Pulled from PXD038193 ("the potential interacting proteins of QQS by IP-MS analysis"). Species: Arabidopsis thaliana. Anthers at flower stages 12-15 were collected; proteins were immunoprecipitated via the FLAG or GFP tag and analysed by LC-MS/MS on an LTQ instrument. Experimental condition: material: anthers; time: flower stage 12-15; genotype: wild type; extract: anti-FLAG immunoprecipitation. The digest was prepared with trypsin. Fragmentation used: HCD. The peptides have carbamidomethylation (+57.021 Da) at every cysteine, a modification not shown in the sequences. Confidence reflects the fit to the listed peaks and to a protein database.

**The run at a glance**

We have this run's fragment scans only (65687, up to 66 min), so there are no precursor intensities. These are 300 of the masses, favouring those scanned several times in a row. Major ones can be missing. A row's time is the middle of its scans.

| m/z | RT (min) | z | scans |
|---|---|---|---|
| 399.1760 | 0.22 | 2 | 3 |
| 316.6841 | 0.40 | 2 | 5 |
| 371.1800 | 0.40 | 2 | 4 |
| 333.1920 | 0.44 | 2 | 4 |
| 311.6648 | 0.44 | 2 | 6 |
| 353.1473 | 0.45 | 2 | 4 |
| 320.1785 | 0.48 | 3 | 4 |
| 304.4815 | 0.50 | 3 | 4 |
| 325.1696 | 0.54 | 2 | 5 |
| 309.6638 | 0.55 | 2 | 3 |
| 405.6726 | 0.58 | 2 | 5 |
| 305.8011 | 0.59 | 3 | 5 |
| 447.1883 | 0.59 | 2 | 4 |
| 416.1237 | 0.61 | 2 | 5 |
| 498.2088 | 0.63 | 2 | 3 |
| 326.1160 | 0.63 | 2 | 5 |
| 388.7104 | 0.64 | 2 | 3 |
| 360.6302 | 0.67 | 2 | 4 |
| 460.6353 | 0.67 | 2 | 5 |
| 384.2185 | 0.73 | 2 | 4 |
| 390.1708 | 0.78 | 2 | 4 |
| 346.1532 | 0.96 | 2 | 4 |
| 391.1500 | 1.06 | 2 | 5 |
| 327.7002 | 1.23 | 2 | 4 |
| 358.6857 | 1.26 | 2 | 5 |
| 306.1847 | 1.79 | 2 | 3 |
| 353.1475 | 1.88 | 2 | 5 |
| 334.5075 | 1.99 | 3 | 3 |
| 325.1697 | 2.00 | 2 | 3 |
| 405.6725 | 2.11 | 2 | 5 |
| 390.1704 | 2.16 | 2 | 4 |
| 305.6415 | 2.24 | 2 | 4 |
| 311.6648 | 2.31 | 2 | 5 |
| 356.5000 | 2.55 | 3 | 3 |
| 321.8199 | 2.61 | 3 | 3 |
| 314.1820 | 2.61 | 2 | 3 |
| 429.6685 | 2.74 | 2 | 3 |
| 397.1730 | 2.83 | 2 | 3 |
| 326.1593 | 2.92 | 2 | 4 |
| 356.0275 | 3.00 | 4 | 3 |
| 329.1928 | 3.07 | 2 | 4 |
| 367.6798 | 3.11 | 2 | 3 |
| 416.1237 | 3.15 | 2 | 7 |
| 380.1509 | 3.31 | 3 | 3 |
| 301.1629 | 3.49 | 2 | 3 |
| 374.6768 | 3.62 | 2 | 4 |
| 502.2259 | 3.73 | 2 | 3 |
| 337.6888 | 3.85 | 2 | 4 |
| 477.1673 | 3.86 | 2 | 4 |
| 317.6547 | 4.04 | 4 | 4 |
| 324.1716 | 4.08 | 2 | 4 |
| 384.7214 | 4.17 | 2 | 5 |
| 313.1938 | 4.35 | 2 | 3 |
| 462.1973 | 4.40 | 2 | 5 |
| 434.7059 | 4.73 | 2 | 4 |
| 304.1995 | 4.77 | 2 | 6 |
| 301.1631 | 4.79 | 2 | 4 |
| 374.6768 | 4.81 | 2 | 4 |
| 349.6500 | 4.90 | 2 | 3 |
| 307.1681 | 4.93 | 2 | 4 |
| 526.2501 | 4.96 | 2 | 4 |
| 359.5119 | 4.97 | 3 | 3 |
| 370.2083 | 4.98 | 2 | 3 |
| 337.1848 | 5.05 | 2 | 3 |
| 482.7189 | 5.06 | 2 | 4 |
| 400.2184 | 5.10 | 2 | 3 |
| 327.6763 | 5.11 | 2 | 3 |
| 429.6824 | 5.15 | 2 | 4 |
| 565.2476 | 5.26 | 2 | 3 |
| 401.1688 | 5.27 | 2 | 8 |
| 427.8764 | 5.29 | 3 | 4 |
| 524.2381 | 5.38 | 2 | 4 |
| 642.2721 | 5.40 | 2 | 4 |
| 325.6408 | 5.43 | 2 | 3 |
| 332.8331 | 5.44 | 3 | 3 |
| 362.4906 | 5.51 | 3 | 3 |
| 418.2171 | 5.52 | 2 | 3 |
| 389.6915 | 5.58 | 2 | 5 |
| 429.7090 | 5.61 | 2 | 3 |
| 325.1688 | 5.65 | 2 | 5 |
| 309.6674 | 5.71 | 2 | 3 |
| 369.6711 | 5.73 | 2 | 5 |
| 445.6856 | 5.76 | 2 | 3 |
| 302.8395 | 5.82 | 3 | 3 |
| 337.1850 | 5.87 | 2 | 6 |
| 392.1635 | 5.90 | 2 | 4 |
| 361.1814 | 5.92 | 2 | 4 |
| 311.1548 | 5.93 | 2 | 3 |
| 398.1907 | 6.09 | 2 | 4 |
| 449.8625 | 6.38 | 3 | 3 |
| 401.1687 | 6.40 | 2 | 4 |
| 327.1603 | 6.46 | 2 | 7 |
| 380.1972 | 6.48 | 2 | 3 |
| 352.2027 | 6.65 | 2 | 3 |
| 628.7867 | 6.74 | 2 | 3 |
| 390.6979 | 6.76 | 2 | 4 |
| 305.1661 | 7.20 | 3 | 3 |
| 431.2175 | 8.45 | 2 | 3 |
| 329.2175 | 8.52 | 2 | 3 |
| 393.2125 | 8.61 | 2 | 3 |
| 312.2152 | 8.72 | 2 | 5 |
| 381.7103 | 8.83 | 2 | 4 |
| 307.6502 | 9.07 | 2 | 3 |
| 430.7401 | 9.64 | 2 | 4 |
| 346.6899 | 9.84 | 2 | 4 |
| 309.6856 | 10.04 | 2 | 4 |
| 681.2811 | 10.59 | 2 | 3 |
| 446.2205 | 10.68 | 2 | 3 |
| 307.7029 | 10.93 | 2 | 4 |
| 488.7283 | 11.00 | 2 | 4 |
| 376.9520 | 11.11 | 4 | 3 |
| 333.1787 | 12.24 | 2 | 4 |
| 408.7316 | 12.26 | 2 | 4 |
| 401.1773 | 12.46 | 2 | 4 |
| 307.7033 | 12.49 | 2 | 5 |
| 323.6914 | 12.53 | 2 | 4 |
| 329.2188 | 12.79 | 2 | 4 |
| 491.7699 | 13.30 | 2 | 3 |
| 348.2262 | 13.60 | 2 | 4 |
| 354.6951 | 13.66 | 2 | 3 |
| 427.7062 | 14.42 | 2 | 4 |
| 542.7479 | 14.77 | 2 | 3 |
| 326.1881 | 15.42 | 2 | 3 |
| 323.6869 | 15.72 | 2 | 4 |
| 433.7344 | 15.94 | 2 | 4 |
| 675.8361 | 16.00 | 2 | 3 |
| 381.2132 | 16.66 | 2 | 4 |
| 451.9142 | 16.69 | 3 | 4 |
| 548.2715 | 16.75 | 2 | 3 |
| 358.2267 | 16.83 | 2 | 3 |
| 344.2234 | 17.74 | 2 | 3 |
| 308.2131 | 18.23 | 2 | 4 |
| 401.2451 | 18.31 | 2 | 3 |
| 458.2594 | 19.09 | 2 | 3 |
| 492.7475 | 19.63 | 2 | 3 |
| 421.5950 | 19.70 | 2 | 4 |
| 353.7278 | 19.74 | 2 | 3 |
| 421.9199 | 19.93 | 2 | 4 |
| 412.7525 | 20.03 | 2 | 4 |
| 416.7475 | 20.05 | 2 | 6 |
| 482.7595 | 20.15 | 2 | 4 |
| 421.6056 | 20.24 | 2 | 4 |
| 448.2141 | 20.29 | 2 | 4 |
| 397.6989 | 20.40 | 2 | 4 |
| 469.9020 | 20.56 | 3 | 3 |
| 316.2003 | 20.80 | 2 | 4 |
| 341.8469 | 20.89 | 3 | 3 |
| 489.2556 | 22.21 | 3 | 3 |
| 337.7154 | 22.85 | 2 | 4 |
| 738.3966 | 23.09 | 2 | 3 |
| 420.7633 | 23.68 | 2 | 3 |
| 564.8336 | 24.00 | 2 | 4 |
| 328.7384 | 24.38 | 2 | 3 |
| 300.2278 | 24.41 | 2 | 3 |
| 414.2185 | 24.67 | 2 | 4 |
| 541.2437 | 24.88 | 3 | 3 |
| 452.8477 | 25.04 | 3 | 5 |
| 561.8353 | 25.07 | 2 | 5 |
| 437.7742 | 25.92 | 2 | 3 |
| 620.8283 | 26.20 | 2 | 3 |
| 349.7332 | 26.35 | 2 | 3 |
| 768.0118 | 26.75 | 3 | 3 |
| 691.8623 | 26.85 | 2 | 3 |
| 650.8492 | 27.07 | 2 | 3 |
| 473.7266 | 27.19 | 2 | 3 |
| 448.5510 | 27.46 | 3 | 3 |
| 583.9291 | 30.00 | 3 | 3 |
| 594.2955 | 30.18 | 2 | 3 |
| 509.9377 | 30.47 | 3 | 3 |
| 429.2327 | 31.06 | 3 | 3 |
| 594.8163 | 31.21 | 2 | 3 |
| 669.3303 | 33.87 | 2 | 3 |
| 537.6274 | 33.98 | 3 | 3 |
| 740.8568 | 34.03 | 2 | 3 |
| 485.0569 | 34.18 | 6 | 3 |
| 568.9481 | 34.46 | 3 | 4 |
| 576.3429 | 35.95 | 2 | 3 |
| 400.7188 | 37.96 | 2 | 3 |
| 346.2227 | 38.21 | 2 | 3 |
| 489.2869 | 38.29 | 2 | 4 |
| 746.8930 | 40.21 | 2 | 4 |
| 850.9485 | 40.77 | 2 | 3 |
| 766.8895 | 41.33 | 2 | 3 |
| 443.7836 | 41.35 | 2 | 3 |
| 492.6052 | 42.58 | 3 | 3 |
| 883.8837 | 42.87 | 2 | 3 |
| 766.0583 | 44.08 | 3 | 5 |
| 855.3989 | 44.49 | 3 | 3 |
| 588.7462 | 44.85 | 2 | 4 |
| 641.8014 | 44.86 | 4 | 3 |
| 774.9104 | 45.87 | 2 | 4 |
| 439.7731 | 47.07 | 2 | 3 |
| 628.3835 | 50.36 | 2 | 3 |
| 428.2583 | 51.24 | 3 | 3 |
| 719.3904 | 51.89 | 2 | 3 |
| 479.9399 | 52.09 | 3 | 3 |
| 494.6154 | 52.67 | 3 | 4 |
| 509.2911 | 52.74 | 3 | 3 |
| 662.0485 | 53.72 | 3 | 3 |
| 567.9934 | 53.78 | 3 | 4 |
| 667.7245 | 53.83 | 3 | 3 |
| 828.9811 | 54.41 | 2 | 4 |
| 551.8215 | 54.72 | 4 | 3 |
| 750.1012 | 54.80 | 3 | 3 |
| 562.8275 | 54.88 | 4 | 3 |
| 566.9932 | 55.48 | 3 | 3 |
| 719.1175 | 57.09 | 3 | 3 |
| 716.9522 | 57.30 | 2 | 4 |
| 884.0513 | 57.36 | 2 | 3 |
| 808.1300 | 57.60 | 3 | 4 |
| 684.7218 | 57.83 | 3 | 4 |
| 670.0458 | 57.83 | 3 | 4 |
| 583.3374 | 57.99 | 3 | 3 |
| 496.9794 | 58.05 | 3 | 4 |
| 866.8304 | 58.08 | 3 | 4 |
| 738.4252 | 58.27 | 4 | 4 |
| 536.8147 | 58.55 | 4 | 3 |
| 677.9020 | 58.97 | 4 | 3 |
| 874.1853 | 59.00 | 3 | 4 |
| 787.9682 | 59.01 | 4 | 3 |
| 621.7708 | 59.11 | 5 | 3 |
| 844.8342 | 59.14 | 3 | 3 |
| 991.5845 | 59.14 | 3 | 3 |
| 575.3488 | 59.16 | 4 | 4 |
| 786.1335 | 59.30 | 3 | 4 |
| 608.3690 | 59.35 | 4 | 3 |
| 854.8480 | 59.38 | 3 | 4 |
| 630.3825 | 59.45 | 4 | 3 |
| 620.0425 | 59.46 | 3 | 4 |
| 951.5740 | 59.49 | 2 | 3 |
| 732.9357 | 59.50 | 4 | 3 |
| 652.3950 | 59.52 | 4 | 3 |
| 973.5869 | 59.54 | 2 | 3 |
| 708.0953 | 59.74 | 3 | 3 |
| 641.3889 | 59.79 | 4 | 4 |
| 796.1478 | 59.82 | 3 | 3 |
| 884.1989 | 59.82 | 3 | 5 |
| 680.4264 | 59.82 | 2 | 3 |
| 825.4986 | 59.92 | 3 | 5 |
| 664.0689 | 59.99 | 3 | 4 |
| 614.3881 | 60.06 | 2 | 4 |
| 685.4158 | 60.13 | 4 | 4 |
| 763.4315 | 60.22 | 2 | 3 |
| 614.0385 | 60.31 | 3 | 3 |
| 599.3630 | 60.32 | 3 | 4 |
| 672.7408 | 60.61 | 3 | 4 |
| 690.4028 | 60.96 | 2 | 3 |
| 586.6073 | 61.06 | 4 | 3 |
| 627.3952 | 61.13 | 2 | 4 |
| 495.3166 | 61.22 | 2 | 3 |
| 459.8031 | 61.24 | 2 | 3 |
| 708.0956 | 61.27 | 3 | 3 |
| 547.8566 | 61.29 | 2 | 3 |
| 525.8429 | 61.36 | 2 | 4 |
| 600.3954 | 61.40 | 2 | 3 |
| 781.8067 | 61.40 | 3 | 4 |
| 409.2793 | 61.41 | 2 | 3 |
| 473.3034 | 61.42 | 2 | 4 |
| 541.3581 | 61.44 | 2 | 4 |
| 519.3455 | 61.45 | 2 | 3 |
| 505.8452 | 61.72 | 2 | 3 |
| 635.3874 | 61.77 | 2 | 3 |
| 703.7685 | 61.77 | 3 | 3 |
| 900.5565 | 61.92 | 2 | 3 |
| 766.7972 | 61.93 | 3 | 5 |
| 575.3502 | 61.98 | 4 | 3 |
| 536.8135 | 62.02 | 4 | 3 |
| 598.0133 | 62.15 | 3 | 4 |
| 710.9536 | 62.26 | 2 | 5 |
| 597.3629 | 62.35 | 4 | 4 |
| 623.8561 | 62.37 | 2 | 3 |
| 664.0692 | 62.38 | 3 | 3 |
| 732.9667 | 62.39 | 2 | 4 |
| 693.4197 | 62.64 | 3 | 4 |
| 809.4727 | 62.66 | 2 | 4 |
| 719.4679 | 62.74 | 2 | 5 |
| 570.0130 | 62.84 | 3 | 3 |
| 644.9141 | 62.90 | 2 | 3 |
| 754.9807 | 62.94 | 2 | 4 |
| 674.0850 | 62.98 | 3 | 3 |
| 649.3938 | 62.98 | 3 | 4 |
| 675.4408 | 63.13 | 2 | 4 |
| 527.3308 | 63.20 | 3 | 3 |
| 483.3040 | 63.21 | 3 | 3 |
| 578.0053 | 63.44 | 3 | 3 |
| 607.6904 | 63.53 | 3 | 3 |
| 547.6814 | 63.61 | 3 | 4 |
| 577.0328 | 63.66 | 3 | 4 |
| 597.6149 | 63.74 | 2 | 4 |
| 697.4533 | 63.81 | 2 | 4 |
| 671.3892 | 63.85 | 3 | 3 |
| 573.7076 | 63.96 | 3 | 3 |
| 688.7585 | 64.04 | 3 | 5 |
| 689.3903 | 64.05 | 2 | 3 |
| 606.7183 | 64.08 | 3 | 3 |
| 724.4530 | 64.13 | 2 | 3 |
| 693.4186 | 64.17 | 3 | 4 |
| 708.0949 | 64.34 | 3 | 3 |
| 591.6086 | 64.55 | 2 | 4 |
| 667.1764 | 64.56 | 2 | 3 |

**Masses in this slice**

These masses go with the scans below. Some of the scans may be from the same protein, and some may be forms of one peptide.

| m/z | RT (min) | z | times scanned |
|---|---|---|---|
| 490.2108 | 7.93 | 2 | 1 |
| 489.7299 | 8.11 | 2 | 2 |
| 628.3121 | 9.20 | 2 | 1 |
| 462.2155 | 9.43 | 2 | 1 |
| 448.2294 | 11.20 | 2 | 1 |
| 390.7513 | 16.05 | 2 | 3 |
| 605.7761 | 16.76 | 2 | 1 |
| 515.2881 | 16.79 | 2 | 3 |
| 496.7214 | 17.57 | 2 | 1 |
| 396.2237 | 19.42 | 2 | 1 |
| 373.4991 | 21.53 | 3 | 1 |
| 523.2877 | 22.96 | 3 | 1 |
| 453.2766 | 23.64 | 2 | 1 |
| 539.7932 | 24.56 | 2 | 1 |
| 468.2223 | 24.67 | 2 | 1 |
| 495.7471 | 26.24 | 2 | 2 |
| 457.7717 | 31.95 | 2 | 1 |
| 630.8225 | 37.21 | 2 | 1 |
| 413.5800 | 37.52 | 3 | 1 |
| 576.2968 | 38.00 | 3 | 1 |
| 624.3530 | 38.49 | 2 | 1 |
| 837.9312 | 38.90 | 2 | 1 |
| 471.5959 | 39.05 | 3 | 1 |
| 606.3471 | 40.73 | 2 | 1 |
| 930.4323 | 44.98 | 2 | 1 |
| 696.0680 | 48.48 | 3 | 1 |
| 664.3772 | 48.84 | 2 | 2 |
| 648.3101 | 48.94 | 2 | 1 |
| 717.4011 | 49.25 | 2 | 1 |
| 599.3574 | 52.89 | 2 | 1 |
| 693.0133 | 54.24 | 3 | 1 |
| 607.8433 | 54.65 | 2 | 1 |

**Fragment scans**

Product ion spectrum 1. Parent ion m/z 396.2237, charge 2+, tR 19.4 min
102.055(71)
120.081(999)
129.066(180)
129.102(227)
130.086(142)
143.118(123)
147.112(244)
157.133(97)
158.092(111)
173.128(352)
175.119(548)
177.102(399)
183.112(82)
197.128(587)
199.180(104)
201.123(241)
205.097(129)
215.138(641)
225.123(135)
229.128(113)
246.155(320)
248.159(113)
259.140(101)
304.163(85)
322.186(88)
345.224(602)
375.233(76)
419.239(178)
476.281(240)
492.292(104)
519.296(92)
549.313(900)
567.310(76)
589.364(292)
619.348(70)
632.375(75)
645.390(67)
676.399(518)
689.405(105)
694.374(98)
Fragment assignments: 102.055 (a1), 120.081 (imm(F)), 158.092 (y1-NH3), 175.119 (y1), 177.102 (int(GF-CO)), 205.097 (int(GF)), 215.138 (a2), 225.123 (b2-H2O), 229.128 (y2-NH3), 246.155 (y2), 304.163 (int(GFV)), 345.224 (y3), 492.292 (y4), 549.313 (y5)
ID: EIGFVAR
Conf.: high
From: Protein AUXIN RESPONSE 4 (AXR4, Q9FZ33)

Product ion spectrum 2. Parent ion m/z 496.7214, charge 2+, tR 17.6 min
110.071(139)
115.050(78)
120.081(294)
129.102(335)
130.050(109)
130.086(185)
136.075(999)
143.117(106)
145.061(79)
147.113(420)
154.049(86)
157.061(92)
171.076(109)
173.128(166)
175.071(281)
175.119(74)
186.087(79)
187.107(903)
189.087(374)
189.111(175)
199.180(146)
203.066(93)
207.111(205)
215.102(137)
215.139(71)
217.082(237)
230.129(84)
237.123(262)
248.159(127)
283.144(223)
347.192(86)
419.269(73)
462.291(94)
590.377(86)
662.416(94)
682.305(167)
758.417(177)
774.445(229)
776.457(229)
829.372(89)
Fragment assignments: 120.081 (imm(F)), 129.102 (y1-H2O), 130.086 (y1-NH3), 136.075 (imm(Y)), 147.113 (y1), 283.144 (a2), 682.305 (y6), 829.372 (y7)
ID: YFAYDGEK
Conf.: moderate
From: Protein argonaute 9 (AGO9, Q84VQ0), if the peptide is right

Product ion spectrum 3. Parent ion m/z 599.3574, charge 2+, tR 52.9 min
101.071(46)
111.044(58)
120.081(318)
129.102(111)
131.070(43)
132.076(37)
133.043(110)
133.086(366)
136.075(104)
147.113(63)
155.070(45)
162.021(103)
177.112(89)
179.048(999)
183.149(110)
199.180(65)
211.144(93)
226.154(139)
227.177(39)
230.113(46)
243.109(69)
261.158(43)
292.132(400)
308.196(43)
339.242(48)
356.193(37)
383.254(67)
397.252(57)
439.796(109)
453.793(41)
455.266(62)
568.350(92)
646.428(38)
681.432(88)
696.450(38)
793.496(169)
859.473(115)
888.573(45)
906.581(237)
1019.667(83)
Fragment assignments: 120.081 (imm(F)), 133.043 (imm(C(cam))), 179.048 (y1), 183.149 (a2), 199.180 (int(LL-CO)), 211.144 (b2), 226.154 (int(PK)), 227.177 (int(LL)), 261.158 (int(LF)), 292.132 (y2), 308.196 (int(PPL)), 339.242 (b3), 397.252 (b7 2+), 453.793 (b8 2+), 455.266 (int(PPLF)), 568.350 (int(PPLFL)), 646.428 (b6), 681.432 (int(PPLFLL)), 793.496 (b7), 859.473 (y7), 888.573 (b8-H2O), 906.581 (b8), 1019.667 (b9)
ID: LPKPPLFLLC
Conf.: very high
From: Protein argonaute 9 (AGO9, Q84VQ0)

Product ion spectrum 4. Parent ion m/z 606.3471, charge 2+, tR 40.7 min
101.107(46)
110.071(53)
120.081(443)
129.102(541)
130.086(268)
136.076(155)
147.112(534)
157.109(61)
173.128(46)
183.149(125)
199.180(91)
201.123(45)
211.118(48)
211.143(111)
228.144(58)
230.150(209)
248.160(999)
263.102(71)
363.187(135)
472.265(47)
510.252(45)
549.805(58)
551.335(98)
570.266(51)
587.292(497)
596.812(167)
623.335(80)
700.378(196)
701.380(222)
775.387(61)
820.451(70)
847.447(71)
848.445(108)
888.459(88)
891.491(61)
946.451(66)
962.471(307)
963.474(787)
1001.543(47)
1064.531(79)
Fragment assignments: 101.107 (imm(K)), 129.102 (y1-H2O), 130.086 (y1-NH3), 147.112 (y1), 183.149 (a2), 211.143 (b2), 549.805 (y10 2+), 775.387 (y7), 888.459 (y8), 1001.543 (y9)
ID: LPIIDLSSPEK
Conf.: very high
From: hypothetical protein (AT9943_LOCUS15828, A0A7G2EYU8)

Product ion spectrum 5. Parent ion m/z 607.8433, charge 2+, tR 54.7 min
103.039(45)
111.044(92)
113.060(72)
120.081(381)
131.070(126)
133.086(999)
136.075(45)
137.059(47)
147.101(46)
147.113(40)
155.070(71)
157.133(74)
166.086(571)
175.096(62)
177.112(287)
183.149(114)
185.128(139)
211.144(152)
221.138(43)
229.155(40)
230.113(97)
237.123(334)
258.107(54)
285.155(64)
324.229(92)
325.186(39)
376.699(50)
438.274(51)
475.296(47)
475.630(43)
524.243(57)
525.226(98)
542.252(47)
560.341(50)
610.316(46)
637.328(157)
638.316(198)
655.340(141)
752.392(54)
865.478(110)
Fragment assignments: 120.081 (imm(F)), 157.133 (int(AL-CO)), 166.086 (y1), 183.149 (int(IP-CO)), 185.128 (int(AL)), 211.144 (int(IP)), 230.113 (a3), 237.123 (y2), 258.107 (b3), 285.155 (int(LGN)), 324.229 (int(IPI)), 325.186 (int(NIP)), 524.243 (b6-H2O), 525.226 (b6-NH3), 542.252 (b6), 560.341 (y5), 637.328 (b7-H2O), 638.316 (b7-NH3), 655.340 (b7), 752.392 (b8), 865.478 (b9)
ID: EGALGNIPIIAF
Conf.: very high
From: Small ribosomal subunit protein uS2z (RPSaA, Q08682)

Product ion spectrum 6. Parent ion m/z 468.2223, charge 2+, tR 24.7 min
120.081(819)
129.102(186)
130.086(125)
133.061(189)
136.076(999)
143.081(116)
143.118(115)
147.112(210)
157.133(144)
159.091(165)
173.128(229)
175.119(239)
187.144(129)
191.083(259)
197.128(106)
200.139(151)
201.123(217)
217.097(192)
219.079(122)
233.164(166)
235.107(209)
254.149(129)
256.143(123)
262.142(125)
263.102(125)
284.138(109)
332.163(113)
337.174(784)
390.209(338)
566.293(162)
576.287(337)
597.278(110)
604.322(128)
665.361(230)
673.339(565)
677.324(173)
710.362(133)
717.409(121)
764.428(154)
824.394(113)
Fragment assignments: 120.081 (imm(F)), 159.091 (imm(W)), 175.119 (y1), 235.107 (a2), 256.143 (int(PW-CO)), 263.102 (b2), 284.138 (int(PW)), 332.163 (a3), 337.174 (y5 2+), 390.209 (y3), 576.287 (y4), 673.339 (y5)
ID: FDPWSQR
Conf.: high
From: PHAF1 protein At3g51130 (At3g51130, Q9SD33)

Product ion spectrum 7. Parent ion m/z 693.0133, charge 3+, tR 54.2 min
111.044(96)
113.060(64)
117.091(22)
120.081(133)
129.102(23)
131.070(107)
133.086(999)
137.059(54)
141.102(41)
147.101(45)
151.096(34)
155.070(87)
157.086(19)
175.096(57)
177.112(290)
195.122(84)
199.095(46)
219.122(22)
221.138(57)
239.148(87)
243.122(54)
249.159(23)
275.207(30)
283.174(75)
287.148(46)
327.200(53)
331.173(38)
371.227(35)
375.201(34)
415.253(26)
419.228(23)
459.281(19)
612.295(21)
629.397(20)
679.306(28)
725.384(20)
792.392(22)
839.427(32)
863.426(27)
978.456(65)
Fragment assignments: 120.081 (imm(F)), 129.102 (y1-H2O), 141.102 (a2), 275.207 (y2), 612.295 (b6), 679.306 (y5), 725.384 (b7), 792.392 (y6), 839.427 (b8), 863.426 (y7), 978.456 (y8)
ID: APSQEVLNFLDALCEDKK
Conf.: high
From: Probable alpha,alpha-trehalose-phosphate synthase [UDP-forming] 7 (TPS7, Q9LMI0)

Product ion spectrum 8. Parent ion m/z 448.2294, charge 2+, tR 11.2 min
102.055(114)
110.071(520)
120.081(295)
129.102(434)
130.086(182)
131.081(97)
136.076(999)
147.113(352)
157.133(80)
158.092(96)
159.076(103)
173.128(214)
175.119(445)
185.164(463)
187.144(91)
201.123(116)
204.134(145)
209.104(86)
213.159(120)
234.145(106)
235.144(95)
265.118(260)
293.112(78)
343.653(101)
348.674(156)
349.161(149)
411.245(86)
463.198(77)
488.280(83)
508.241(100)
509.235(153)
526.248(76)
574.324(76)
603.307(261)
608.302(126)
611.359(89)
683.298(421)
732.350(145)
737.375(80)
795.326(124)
Fragment assignments: 102.055 (imm(E)), 129.102 (y1-H2O), 130.086 (y1-NH3), 131.081 (a2), 136.076 (imm(Y)), 147.113 (y1), 159.076 (b2), 201.123 (y2-NH3), 574.324 (y5), 737.375 (y6)
ID: ASYENIAK
Conf.: high
From: Rac-like GTP-binding protein ARAC4 (ARAC4, Q38919)

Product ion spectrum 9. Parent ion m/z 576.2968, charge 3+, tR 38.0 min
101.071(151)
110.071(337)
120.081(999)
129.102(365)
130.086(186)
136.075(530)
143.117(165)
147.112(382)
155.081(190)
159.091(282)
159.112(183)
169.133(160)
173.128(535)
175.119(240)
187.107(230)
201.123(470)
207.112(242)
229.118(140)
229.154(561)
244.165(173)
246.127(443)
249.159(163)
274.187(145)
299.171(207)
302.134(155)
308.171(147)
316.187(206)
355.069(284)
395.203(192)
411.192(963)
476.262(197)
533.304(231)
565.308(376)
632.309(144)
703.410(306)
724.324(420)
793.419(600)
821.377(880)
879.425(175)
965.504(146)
Fragment assignments: 110.071 (imm(H)), 120.081 (imm(F)), 129.102 (y1-H2O), 130.086 (y1-NH3), 143.117 (a2), 147.112 (y1), 155.081 (int(PG)), 159.112 (int(SV-CO)), 187.107 (int(SV)), 201.123 (int(ID-CO)), 229.118 (int(ID)), 308.171 (b3), 395.203 (b4), 411.192 (y8 2+), 476.262 (b5-H2O), 565.308 (b6), 724.324 (y7), 793.419 (b8), 821.377 (y8)
ID: GIHSVAIDLPGNGFSDK
Conf.: high
From: Protein AUXIN RESPONSE 4 (AXR4, Q9FZ33)

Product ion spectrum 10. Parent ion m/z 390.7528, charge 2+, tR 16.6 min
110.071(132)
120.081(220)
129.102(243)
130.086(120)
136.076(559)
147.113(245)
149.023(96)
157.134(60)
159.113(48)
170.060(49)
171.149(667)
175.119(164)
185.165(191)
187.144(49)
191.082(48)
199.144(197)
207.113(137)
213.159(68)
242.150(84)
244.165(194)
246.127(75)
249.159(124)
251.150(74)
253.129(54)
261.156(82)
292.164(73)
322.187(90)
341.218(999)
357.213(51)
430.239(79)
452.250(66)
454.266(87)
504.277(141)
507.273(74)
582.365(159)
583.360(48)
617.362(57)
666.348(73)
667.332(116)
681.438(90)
Fragment assignments: 129.102 (y1-H2O), 130.086 (y1-NH3), 147.113 (y1), 171.149 (a2), 185.165 (int(VL-CO)), 199.144 (b2), 213.159 (int(VL)), 242.150 (int(LQ)), 244.165 (y2), 341.218 (y3), 452.250 (y4-NH3), 582.365 (y5), 617.362 (b6-NH3)
ID: VVLQPPK
Conf.: high
From: Rac-like GTP-binding protein ARAC4 (ARAC4, Q38919) (or a close relative)

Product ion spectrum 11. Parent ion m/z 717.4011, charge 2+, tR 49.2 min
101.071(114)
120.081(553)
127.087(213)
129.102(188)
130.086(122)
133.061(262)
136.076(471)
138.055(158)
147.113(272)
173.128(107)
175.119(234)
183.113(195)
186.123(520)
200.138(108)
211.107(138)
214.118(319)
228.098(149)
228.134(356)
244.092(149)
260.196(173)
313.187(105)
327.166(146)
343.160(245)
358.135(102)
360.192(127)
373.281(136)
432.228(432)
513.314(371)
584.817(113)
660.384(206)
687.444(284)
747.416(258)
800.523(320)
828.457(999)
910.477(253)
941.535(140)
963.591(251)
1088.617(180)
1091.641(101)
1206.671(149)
Fragment assignments: 101.071 (imm(Q)), 129.102 (y1-H2O), 130.086 (y1-NH3), 136.076 (imm(Y)), 147.113 (y1), 200.138 (a2), 211.107 (b2-NH3), 228.134 (b2), 260.196 (y2), 343.160 (b3), 358.135 (int(NDQ)), 373.281 (y3), 687.444 (y6), 800.523 (y7), 963.591 (y8), 1091.641 (y9), 1206.671 (y10)
ID: LNDQYLTNVLLK
Conf.: very high
From: Protein argonaute 9 (AGO9, Q84VQ0)

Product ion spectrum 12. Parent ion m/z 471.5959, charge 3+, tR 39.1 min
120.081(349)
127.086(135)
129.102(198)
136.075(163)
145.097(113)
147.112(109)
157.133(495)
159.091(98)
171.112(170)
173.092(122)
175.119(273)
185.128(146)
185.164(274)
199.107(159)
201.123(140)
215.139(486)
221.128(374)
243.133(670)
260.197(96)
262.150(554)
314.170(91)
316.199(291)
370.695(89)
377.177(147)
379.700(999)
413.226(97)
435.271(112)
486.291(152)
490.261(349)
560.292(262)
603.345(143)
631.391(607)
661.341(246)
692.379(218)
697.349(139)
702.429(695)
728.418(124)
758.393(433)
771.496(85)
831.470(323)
Fragment assignments: 175.119 (y1), 201.123 (a2), 262.150 (y2), 377.177 (y3), 490.261 (y4), 603.345 (y5), 697.349 (b6)
ID: DLKPENLLLDSR
Conf.: very high
From: SNF1-related protein kinase catalytic subunit alpha KIN11 (KIN11, P92958)

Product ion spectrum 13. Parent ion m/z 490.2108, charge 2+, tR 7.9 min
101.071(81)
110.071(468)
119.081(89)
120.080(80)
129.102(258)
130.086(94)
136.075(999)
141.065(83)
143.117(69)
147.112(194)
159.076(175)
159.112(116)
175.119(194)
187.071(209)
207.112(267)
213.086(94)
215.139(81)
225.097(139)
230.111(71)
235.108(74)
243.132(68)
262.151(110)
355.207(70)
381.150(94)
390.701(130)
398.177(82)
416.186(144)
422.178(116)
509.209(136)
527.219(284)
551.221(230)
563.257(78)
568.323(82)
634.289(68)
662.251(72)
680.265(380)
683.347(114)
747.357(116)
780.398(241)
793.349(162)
Fragment assignments: 159.076 (a2), 175.119 (y1), 187.071 (b2), 422.178 (y3), 551.221 (y4), 662.251 (y5-H2O), 680.265 (y5), 793.349 (y6)
ID: GEIEESCR
Conf.: very high
From: Probable alpha,alpha-trehalose-phosphate synthase [UDP-forming] 7 (TPS7, Q9LMI0)

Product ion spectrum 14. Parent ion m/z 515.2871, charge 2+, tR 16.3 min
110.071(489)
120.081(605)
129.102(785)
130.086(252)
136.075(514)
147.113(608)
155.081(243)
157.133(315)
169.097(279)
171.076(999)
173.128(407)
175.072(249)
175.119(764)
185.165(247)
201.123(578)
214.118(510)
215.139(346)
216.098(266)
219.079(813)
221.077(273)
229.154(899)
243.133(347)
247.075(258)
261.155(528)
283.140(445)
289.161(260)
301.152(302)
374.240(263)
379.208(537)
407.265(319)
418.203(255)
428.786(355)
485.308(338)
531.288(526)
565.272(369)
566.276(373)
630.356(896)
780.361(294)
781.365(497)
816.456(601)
Fragment assignments: 175.119 (y1), 214.118 (b2), 283.140 (b3-H2O), 289.161 (y3), 301.152 (b3), 418.203 (y4), 531.288 (y5), 630.356 (y6), 816.456 (y8)
ID: VNSVVLEGGR
Conf.: very high
From: FAD dependent oxidoreductase domain-containing protein (AXX17_At5g67360, A0A178UIA1)

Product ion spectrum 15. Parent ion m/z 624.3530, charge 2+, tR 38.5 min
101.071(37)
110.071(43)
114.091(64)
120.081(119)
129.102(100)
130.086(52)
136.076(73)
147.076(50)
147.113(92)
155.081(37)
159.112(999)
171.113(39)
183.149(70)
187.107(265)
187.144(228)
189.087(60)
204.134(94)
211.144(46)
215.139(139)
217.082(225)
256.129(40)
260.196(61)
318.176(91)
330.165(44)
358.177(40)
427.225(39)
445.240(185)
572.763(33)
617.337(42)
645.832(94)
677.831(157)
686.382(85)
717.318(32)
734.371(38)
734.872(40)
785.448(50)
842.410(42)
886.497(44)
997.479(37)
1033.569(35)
Fragment assignments: 120.081 (imm(F)), 129.102 (y1-H2O), 130.086 (y1-NH3), 147.113 (y1), 187.144 (a2), 215.139 (b2), 427.225 (y4-H2O), 445.240 (y4), 686.382 (y7), 785.448 (y8), 886.497 (y9), 1033.569 (y10)
ID: TLFTVGALPSNK
Conf.: very high
From: Protein argonaute 9 (AGO9, Q84VQ0)

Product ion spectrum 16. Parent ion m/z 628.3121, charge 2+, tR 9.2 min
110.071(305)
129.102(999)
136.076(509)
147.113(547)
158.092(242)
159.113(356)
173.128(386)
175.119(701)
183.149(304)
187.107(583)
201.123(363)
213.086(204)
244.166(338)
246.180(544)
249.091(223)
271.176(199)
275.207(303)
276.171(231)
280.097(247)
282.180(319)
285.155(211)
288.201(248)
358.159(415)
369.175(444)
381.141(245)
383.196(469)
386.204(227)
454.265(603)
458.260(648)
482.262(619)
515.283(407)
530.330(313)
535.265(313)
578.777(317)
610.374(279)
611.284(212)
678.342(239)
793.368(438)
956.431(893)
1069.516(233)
Fragment assignments: 129.102 (y1-H2O), 136.076 (imm(Y)), 147.113 (y1), 159.113 (a2), 187.107 (b2), 275.207 (y2), 282.180 (b3-H2O), 535.265 (y9 2+), 578.777 (y10 2+), 678.342 (y6), 793.368 (y7), 956.431 (y8), 1069.516 (y9)
ID: VSIYDNSSDKK
Conf.: very high
From: PHAF1 protein At3g51130 (At3g51130, Q9SD33)

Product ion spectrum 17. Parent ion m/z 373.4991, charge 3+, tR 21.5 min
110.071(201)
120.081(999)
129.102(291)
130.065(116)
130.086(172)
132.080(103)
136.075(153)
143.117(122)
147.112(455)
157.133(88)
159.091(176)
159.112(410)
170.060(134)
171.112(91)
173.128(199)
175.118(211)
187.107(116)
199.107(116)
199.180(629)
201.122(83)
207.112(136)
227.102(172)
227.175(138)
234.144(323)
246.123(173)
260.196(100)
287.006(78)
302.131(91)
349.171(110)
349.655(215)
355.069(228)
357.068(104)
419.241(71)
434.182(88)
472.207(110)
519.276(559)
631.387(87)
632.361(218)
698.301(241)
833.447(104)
Fragment assignments: 110.071 (imm(H)), 120.081 (imm(F)), 159.091 (imm(W)), 175.118 (y1), 207.112 (a2), 349.655 (y5 2+), 434.182 (y6-NH3 2+), 472.207 (y3), 698.301 (y5)
ID: FSWPEHCR
Conf.: high
From: Sucrose-phosphate synthase 4 (SPS4, F4JLK2) (or a close relative)

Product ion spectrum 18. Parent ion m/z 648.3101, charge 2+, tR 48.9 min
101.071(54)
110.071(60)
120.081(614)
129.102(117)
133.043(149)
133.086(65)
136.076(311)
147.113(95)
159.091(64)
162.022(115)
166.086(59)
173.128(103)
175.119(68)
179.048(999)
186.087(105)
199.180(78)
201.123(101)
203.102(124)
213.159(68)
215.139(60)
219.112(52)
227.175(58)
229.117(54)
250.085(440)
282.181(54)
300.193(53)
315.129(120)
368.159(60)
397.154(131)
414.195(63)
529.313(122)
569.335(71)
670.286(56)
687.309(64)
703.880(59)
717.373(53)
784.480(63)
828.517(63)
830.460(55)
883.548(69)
Fragment assignments: 120.081 (imm(F)), 133.043 (imm(C(cam))), 179.048 (y1), 186.087 (int(NA)), 199.180 (a2), 213.159 (int(LV)), 219.112 (int(FA)), 227.175 (b2), 250.085 (y2), 397.154 (y3), 414.195 (int(DNAL)), 670.286 (b6-NH3), 687.309 (b6)
ID: LLCDNALVFAC
Conf.: very high
From: Probable alpha,alpha-trehalose-phosphate synthase [UDP-forming] 7 (TPS7, Q9LMI0)

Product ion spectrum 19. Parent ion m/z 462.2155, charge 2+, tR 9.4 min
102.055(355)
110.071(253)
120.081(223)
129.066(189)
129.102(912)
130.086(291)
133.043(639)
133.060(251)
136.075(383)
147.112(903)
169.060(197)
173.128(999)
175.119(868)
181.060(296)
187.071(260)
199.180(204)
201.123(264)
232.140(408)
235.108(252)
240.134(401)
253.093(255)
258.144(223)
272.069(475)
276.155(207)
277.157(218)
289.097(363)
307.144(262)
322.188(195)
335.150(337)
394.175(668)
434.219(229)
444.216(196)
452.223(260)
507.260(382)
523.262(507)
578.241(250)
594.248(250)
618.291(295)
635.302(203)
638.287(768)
Fragment assignments: 102.055 (a1), 136.075 (imm(Y)), 169.060 (b2-H2O), 175.119 (y1), 187.071 (b2), 258.144 (a3), 452.223 (y3), 523.262 (y4), 638.287 (y5)
ID: EGVDANYR
Conf.: very high
From: Ankyrin repeat family protein (At2g26210, Q8VZ34)

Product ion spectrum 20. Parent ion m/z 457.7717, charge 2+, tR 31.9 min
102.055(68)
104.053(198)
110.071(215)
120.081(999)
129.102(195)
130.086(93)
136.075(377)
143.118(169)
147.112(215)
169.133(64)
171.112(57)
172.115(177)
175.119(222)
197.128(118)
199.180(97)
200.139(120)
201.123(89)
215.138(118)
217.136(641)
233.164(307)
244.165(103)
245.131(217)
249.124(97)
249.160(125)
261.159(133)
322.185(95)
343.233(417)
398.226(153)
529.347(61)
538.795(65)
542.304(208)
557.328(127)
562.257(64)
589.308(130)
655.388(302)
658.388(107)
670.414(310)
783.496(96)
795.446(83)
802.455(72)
Fragment assignments: 104.053 (imm(M)), 129.102 (y1-H2O), 130.086 (y1-NH3), 147.112 (y1), 217.136 (a2), 245.131 (b2), 343.233 (y3), 557.328 (y5), 670.414 (y6), 783.496 (y7)
ID: MLIVDPVK
Conf.: very high
From: SNF1-related protein kinase catalytic subunit alpha KIN11 (KIN11, P92958)

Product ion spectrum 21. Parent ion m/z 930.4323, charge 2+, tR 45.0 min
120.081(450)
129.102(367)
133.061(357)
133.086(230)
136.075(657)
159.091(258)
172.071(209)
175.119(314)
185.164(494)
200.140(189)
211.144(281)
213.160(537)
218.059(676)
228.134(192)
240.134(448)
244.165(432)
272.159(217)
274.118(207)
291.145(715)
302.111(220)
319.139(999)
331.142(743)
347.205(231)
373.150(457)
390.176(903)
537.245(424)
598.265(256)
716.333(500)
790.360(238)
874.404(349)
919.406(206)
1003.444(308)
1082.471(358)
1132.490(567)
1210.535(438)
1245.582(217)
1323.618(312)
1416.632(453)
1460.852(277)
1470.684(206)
Fragment assignments: 159.091 (imm(W)), 175.119 (y1), 218.059 (b2), 331.142 (b3), 598.265 (b6-NH3), 716.333 (y5), 874.404 (y7), 1003.444 (y8), 1132.490 (y9), 1245.582 (y10), 1416.632 (y12)
ID: GCLLGNIEEGTPEWER
Conf.: very high
From: hypothetical protein (AT9943_LOCUS17769, A0A7G2FAQ8)

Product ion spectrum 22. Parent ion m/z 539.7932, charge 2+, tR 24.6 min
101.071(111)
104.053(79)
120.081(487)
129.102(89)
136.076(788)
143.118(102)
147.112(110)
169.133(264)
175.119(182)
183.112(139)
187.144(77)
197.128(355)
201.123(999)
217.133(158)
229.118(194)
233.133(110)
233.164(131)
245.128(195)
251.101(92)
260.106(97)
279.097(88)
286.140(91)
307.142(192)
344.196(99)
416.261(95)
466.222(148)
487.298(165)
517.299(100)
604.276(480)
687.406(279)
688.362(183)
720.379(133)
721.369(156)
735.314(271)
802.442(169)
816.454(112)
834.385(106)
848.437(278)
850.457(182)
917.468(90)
Fragment assignments: 101.071 (imm(Q)), 129.102 (y1-H2O), 136.076 (imm(Y)), 147.112 (y1), 201.123 (a2), 229.118 (b2), 517.299 (y4), 687.406 (y6), 850.457 (y7)
ID: EVYGLIQEK
Conf.: very high
From: Protein AUXIN RESPONSE 4 (AXR4, Q9FZ33)
Probable co-eluting peptide: FPVMPAECK, charge 2, m/z 539.76; its peaks: 245.128 (b2), 307.142 (y2), 344.196 (b3), 604.276 (y5), 735.314 (y6), 834.385 (y7)

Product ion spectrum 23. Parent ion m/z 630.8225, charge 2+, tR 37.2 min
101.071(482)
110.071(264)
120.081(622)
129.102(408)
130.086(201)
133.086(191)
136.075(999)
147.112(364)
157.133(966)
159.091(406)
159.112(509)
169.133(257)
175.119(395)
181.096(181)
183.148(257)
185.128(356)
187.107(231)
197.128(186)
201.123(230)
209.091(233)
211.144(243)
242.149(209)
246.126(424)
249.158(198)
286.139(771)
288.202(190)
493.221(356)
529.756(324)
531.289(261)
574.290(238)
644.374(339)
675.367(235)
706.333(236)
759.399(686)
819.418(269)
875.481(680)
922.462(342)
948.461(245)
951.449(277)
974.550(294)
Fragment assignments: 101.071 (imm(Q)), 129.102 (y1-H2O), 130.086 (y1-NH3), 147.112 (y1), 157.133 (a2), 159.091 (imm(W)), 185.128 (b2), 493.221 (y3), 529.756 (y8-H2O 2+), 706.333 (y5), 819.418 (y6), 948.461 (y7)
ID: ALQELNVCWK
Conf.: very high
From: SNF1-related protein kinase catalytic subunit alpha KIN11 (KIN11, P92958)
Probable co-eluting peptide: ADVVSITNALEK, charge 2, m/z 630.35; its peaks: 286.139 (b3), 675.367 (y6), 875.481 (y8), 974.550 (y9)

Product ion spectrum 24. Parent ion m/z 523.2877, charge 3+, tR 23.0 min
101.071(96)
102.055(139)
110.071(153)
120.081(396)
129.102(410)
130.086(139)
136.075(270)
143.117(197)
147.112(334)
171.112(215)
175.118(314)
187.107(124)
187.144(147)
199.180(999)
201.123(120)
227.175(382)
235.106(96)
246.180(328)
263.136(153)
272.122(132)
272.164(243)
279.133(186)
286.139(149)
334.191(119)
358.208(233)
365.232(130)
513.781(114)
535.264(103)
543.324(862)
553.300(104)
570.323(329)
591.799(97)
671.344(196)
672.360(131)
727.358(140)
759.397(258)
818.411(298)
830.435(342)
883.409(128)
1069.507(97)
Fragment assignments: 102.055 (imm(E)), 143.117 (int(IG-CO)), 171.112 (int(IG)), 175.118 (y1), 199.180 (a2), 227.175 (b2), 272.164 (y5 2+), 543.324 (y5), 553.300 (b6-NH3), 570.323 (b6), 671.344 (y14 2+), 672.360 (y6), 759.397 (y7), 830.435 (y8)
ID: IIGATNPAASEPGTIR
Conf.: high
From: Nucleoside diphosphate kinase 1 (NDK1, P39207)

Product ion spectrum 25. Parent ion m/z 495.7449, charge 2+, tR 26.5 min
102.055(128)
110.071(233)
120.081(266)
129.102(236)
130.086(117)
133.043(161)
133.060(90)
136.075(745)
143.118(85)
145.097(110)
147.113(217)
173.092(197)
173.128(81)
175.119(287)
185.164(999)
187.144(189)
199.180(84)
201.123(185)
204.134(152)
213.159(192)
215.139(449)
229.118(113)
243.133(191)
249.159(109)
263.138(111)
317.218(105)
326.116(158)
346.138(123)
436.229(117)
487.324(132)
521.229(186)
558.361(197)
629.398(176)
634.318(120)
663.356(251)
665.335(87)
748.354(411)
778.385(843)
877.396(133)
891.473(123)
Fragment assignments: 102.055 (imm(E)), 133.043 (imm(C(cam))), 175.119 (y1), 215.139 (a2), 243.133 (b2), 521.229 (y3), 634.318 (y4), 748.354 (y5), 877.396 (y6)
ID: LENICWR
Conf.: moderate
Could also be: LENLCWR (very low)
The sequence fits with Ile and with Leu.
From: Sucrose-phosphate synthase 4 (SPS4, F4JLK2) (or a close relative)

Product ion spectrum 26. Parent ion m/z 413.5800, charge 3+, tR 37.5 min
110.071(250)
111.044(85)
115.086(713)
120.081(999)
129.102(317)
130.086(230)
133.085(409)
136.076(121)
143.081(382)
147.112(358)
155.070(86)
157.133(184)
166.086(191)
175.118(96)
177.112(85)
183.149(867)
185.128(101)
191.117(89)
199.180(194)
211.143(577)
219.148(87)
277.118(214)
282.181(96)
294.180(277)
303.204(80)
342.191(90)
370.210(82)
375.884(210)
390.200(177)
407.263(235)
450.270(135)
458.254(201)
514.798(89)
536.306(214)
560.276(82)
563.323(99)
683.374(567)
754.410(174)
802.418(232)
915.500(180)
Fragment assignments: 110.071 (imm(H)), 120.081 (imm(F)), 129.102 (y1-H2O), 130.086 (y1-NH3), 147.112 (y1), 183.149 (a2), 211.143 (b2), 303.204 (y3), 375.884 (y10 3+), 450.270 (y4), 458.254 (y8 2+), 514.798 (y9 2+), 563.323 (y10 2+), 802.418 (y7), 915.500 (y8)
ID: IPLLTNHFGVK
Conf.: very high
From: Protein argonaute 9 (AGO9, Q84VQ0)
Probable co-eluting peptide: AAFELFK, charge 2, m/z 413.23; its peaks: 143.081 (b2), 294.180 (y2), 407.263 (y3), 536.306 (y4), 683.374 (y5), 754.410 (y6)

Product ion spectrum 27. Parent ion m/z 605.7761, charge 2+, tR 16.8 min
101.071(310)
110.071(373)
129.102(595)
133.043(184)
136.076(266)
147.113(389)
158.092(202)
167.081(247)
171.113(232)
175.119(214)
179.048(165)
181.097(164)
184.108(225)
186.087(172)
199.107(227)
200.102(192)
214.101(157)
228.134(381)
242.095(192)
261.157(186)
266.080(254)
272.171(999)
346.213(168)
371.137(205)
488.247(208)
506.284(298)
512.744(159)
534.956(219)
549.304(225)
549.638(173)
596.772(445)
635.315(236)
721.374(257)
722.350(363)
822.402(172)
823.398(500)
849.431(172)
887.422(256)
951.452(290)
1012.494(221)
Fragment assignments: 101.071 (a1), 158.092 (y1-NH3), 175.119 (y1), 242.095 (b2-H2O), 272.171 (y2), 371.137 (b3-NH3), 488.247 (y4), 596.772 (parent-H2O 2+), 635.315 (y5), 722.350 (y6), 823.398 (y7), 951.452 (y8)
ID: QMQTSFSEPR
Conf.: high
From: Small ribosomal subunit protein uS2z (RPSaA, Q08682) (or a close relative)

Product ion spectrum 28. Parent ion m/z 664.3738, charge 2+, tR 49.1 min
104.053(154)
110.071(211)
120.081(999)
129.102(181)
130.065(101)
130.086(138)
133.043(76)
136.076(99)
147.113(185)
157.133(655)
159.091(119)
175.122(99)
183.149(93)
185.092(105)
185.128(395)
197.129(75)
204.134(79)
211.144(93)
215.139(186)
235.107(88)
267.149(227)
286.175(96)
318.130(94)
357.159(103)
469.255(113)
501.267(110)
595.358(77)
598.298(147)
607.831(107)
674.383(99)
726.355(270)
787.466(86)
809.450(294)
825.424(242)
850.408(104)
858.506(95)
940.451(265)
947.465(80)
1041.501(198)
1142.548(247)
Fragment assignments: 104.053 (imm(M)), 129.102 (y1-H2O), 130.086 (y1-NH3), 147.113 (y1), 183.149 (a2), 204.134 (y2), 211.144 (b2), 607.831 (y12 2+), 674.383 (y7), 787.466 (y8), 858.506 (y9)
ID: IPMQAIASALQGK
Conf.: very high
From: Protein argonaute 9 (AGO9, Q84VQ0)

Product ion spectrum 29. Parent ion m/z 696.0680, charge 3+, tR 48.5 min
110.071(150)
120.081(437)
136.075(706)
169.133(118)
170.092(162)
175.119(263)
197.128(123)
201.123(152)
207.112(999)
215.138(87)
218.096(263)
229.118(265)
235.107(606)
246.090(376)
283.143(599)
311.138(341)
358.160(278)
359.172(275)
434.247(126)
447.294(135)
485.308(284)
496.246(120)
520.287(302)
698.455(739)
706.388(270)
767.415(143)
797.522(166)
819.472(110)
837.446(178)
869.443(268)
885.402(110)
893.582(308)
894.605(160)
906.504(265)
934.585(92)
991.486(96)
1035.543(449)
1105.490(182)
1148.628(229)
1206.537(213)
Fragment assignments: 447.294 (y8 2+), 485.308 (y4), 496.246 (b10-H2O 2+), 819.472 (y16-NH3 2+), 893.582 (y8), 991.486 (b10-H2O)
ID: STDKPNPPATIAPVVLPQLK
Conf.: low
From: Ankyrin repeat family protein (At2g26210, Q8VZ34), if the peptide is right

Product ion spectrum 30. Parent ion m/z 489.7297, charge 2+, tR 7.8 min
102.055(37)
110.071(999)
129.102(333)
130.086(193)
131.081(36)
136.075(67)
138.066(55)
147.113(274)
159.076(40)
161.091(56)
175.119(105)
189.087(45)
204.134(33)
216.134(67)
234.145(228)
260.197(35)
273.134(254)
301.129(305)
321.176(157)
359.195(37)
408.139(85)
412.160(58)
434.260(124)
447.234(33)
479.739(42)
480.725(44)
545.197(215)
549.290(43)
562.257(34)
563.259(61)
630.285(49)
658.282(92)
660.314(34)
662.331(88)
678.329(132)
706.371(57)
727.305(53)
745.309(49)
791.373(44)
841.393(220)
Fragment assignments: 102.055 (imm(E)), 110.071 (imm(H)), 129.102 (y1-H2O), 130.086 (y1-NH3), 136.075 (imm(Y)), 147.113 (y1), 216.134 (y2-H2O), 234.145 (y2), 273.134 (a2), 301.129 (b2), 321.176 (y3), 408.139 (int(YED)), 412.160 (b3-H2O), 434.260 (y4), 480.725 (parent-H2O 2+), 545.197 (b4), 549.290 (y5), 630.285 (a5), 658.282 (b5), 660.314 (y6-H2O), 678.329 (y6), 727.305 (b6-H2O), 745.309 (b6), 841.393 (y7)
ID: HYEDLSSK
Conf.: very high
From: Nucleoside diphosphate kinase 1 (NDK1, P39207)

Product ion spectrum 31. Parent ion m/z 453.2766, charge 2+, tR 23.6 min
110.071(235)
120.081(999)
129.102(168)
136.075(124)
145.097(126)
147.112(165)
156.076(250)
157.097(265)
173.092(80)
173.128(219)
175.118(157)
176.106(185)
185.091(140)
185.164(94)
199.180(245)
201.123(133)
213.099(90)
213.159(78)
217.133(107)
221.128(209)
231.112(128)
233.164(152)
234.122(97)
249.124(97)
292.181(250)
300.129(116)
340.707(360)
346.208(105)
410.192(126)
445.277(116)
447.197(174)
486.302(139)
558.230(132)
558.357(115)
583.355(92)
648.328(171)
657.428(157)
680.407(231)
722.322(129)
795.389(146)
Fragment assignments: 120.081 (imm(F)), 129.102 (y1-H2O), 147.112 (y1), 221.128 (a2), 231.112 (b2-H2O), 249.124 (b2), 346.208 (y3), 445.277 (y4), 558.357 (y5), 657.428 (y6)
ID: FTVIVAQK
Conf.: very high
From: Protein argonaute 9 (AGO9, Q84VQ0) (or a close relative)

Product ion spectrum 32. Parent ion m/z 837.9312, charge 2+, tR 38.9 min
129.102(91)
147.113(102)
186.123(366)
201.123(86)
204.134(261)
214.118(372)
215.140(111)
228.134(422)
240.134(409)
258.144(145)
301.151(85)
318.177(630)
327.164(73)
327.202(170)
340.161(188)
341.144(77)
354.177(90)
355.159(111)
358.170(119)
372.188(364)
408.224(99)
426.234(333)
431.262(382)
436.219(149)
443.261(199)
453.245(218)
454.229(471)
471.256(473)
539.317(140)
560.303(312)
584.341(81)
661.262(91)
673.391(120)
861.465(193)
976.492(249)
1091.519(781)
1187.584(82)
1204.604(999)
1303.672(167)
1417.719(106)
Fragment assignments: 129.102 (y1-H2O), 147.113 (y1), 186.123 (y2-H2O), 201.123 (int(SI)), 204.134 (y2), 214.118 (int(NV)), 215.140 (int(TL)), 228.134 (int(IN)), 240.134 (b3-H2O), 258.144 (b3), 301.151 (y3-NH3), 318.177 (y3), 327.202 (int(INV)), 354.177 (b4-H2O), 355.159 (b4-NH3), 372.188 (b4), 431.262 (y4), 443.261 (a5), 453.245 (b5-H2O), 454.229 (b5-NH3), 471.256 (b5), 560.303 (y5), 584.341 (b6), 673.391 (y6), 861.465 (y8), 976.492 (y9), 1091.519 (y10), 1187.584 (y11-NH3), 1204.604 (y11), 1303.672 (y12), 1417.719 (y13)
ID: GSINVIDDSTLEINGK
Conf.: very high
From: Glyceraldehyde-3-phosphate dehydrogenase GAPCP1, chloroplastic (GAPCP1, Q9SAJ6)

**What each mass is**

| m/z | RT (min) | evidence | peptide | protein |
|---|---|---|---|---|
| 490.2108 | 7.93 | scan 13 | GEIEESCR | TPS7 |
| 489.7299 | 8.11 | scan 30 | HYEDLSSK | NDK1 |
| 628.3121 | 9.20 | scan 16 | VSIYDNSSDKK | At3g51130 |
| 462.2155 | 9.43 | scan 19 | EGVDANYR | Ankyrin repeat family protein (Q8VZ34) |
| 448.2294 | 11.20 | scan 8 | ASYENIAK | ARAC4 |
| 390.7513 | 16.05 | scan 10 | VVLQPPK | ARAC4 (or a close relative) |
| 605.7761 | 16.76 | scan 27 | QMQTSFSEPR | RPSaA (or a close relative) |
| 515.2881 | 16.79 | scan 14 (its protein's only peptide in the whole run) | VNSVVLEGGR | FAD dependent oxidoreductase domain-containing protein (A0A178UIA1) (rests on one peptide) |
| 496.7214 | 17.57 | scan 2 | YFAYDGEK (uncertain) | AGO9, if the peptide is right |
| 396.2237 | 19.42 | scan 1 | EIGFVAR | AXR4 |
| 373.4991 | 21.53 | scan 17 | FSWPEHCR | SPS4 (or a close relative) |
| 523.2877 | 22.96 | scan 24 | IIGATNPAASEPGTIR | NDK1 |
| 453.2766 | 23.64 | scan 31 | FTVIVAQK | AGO9 (or a close relative) |
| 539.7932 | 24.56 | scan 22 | EVYGLIQEK | AXR4 |
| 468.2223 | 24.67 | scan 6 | FDPWSQR | At3g51130 |
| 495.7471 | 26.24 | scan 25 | LENICWR (I or L uncertain) | SPS4 (or a close relative) |
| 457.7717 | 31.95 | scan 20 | MLIVDPVK | KIN11 |
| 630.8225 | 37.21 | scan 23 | ALQELNVCWK | KIN11 |
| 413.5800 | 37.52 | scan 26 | IPLLTNHFGVK | AGO9 |
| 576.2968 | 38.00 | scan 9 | GIHSVAIDLPGNGFSDK | AXR4 |
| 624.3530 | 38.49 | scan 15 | TLFTVGALPSNK | AGO9 |
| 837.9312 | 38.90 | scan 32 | GSINVIDDSTLEINGK | GAPCP1 |
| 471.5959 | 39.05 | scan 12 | DLKPENLLLDSR | KIN11 |
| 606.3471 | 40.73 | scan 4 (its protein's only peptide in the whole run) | LPIIDLSSPEK | hypothetical protein (A0A7G2EYU8) (rests on one peptide) |
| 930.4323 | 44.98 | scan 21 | GCLLGNIEEGTPEWER | hypothetical protein (A0A7G2FAQ8) |
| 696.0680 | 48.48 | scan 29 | STDKPNPPATIAPVVLPQLK (uncertain) | Ankyrin repeat family protein (Q8VZ34), if the peptide is right |
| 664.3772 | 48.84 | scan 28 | IPMQAIASALQGK | AGO9 |
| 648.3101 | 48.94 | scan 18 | LLCDNALVFAC | TPS7 |
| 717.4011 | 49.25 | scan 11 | LNDQYLTNVLLK | AGO9 |
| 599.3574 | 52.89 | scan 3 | LPKPPLFLLC | AGO9 |
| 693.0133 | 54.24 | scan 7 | APSQEVLNFLDALCEDKK | TPS7 |
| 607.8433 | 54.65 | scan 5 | EGALGNIPIIAF | RPSaA |

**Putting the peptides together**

- Scans 1, 9 and 22: 3 peptides of Protein AUXIN RESPONSE 4 (AXR4, Q9FZ33). These scans cover residues 144-160, 170-176 and 179-187 of its 473 residues.
- Scans 3, 11, 15, 26, 28 and 31: 6 peptides of Protein argonaute 9 (AGO9, Q84VQ0). These scans cover residues 50-60, 116-127, 175-187, 544-553, 587-598 and 747-754 of its 896 residues. 1 of the peptides could also come from a close relative. Scan 2 may belong here too.
- Scans 5 and 27: 2 peptides of Small ribosomal subunit protein uS2z (RPSaA, Q08682). These scans cover residues 115-124 and 140-151 of its 298 residues. 1 of the peptides could also come from a close relative.
- Scans 6 and 16: 2 peptides of PHAF1 protein At3g51130 (At3g51130, Q9SD33). These scans cover residues 91-97 and 192-202 of its 410 residues.
- Scans 7, 13 and 18: 3 peptides of Probable alpha,alpha-trehalose-phosphate synthase [UDP-forming] 7 (TPS7, Q9LMI0). These scans cover residues 389-396, 605-622 and 797-807 of its 851 residues.
- Scans 8 and 10: 2 peptides of Rac-like GTP-binding protein ARAC4 (ARAC4, Q38919). These scans cover residues 90-97 and 175-181 of its 195 residues. 1 of the peptides could also come from a close relative.
- Scans 12, 20 and 23: 3 peptides of SNF1-related protein kinase catalytic subunit alpha KIN11 (KIN11, P92958). These scans cover residues 143-154, 252-259 and 413-422 of its 512 residues.
- Scans 17 and 25: 2 peptides of Sucrose-phosphate synthase 4 (SPS4, F4JLK2). These scans cover residues 100-106 and 679-686 of its 1050 residues. Each could also come from a close relative.
- Scans 24 and 30: 2 peptides of Nucleoside diphosphate kinase 1 (NDK1, P39207). These scans cover residues 48-55 and 87-102 of its 149 residues.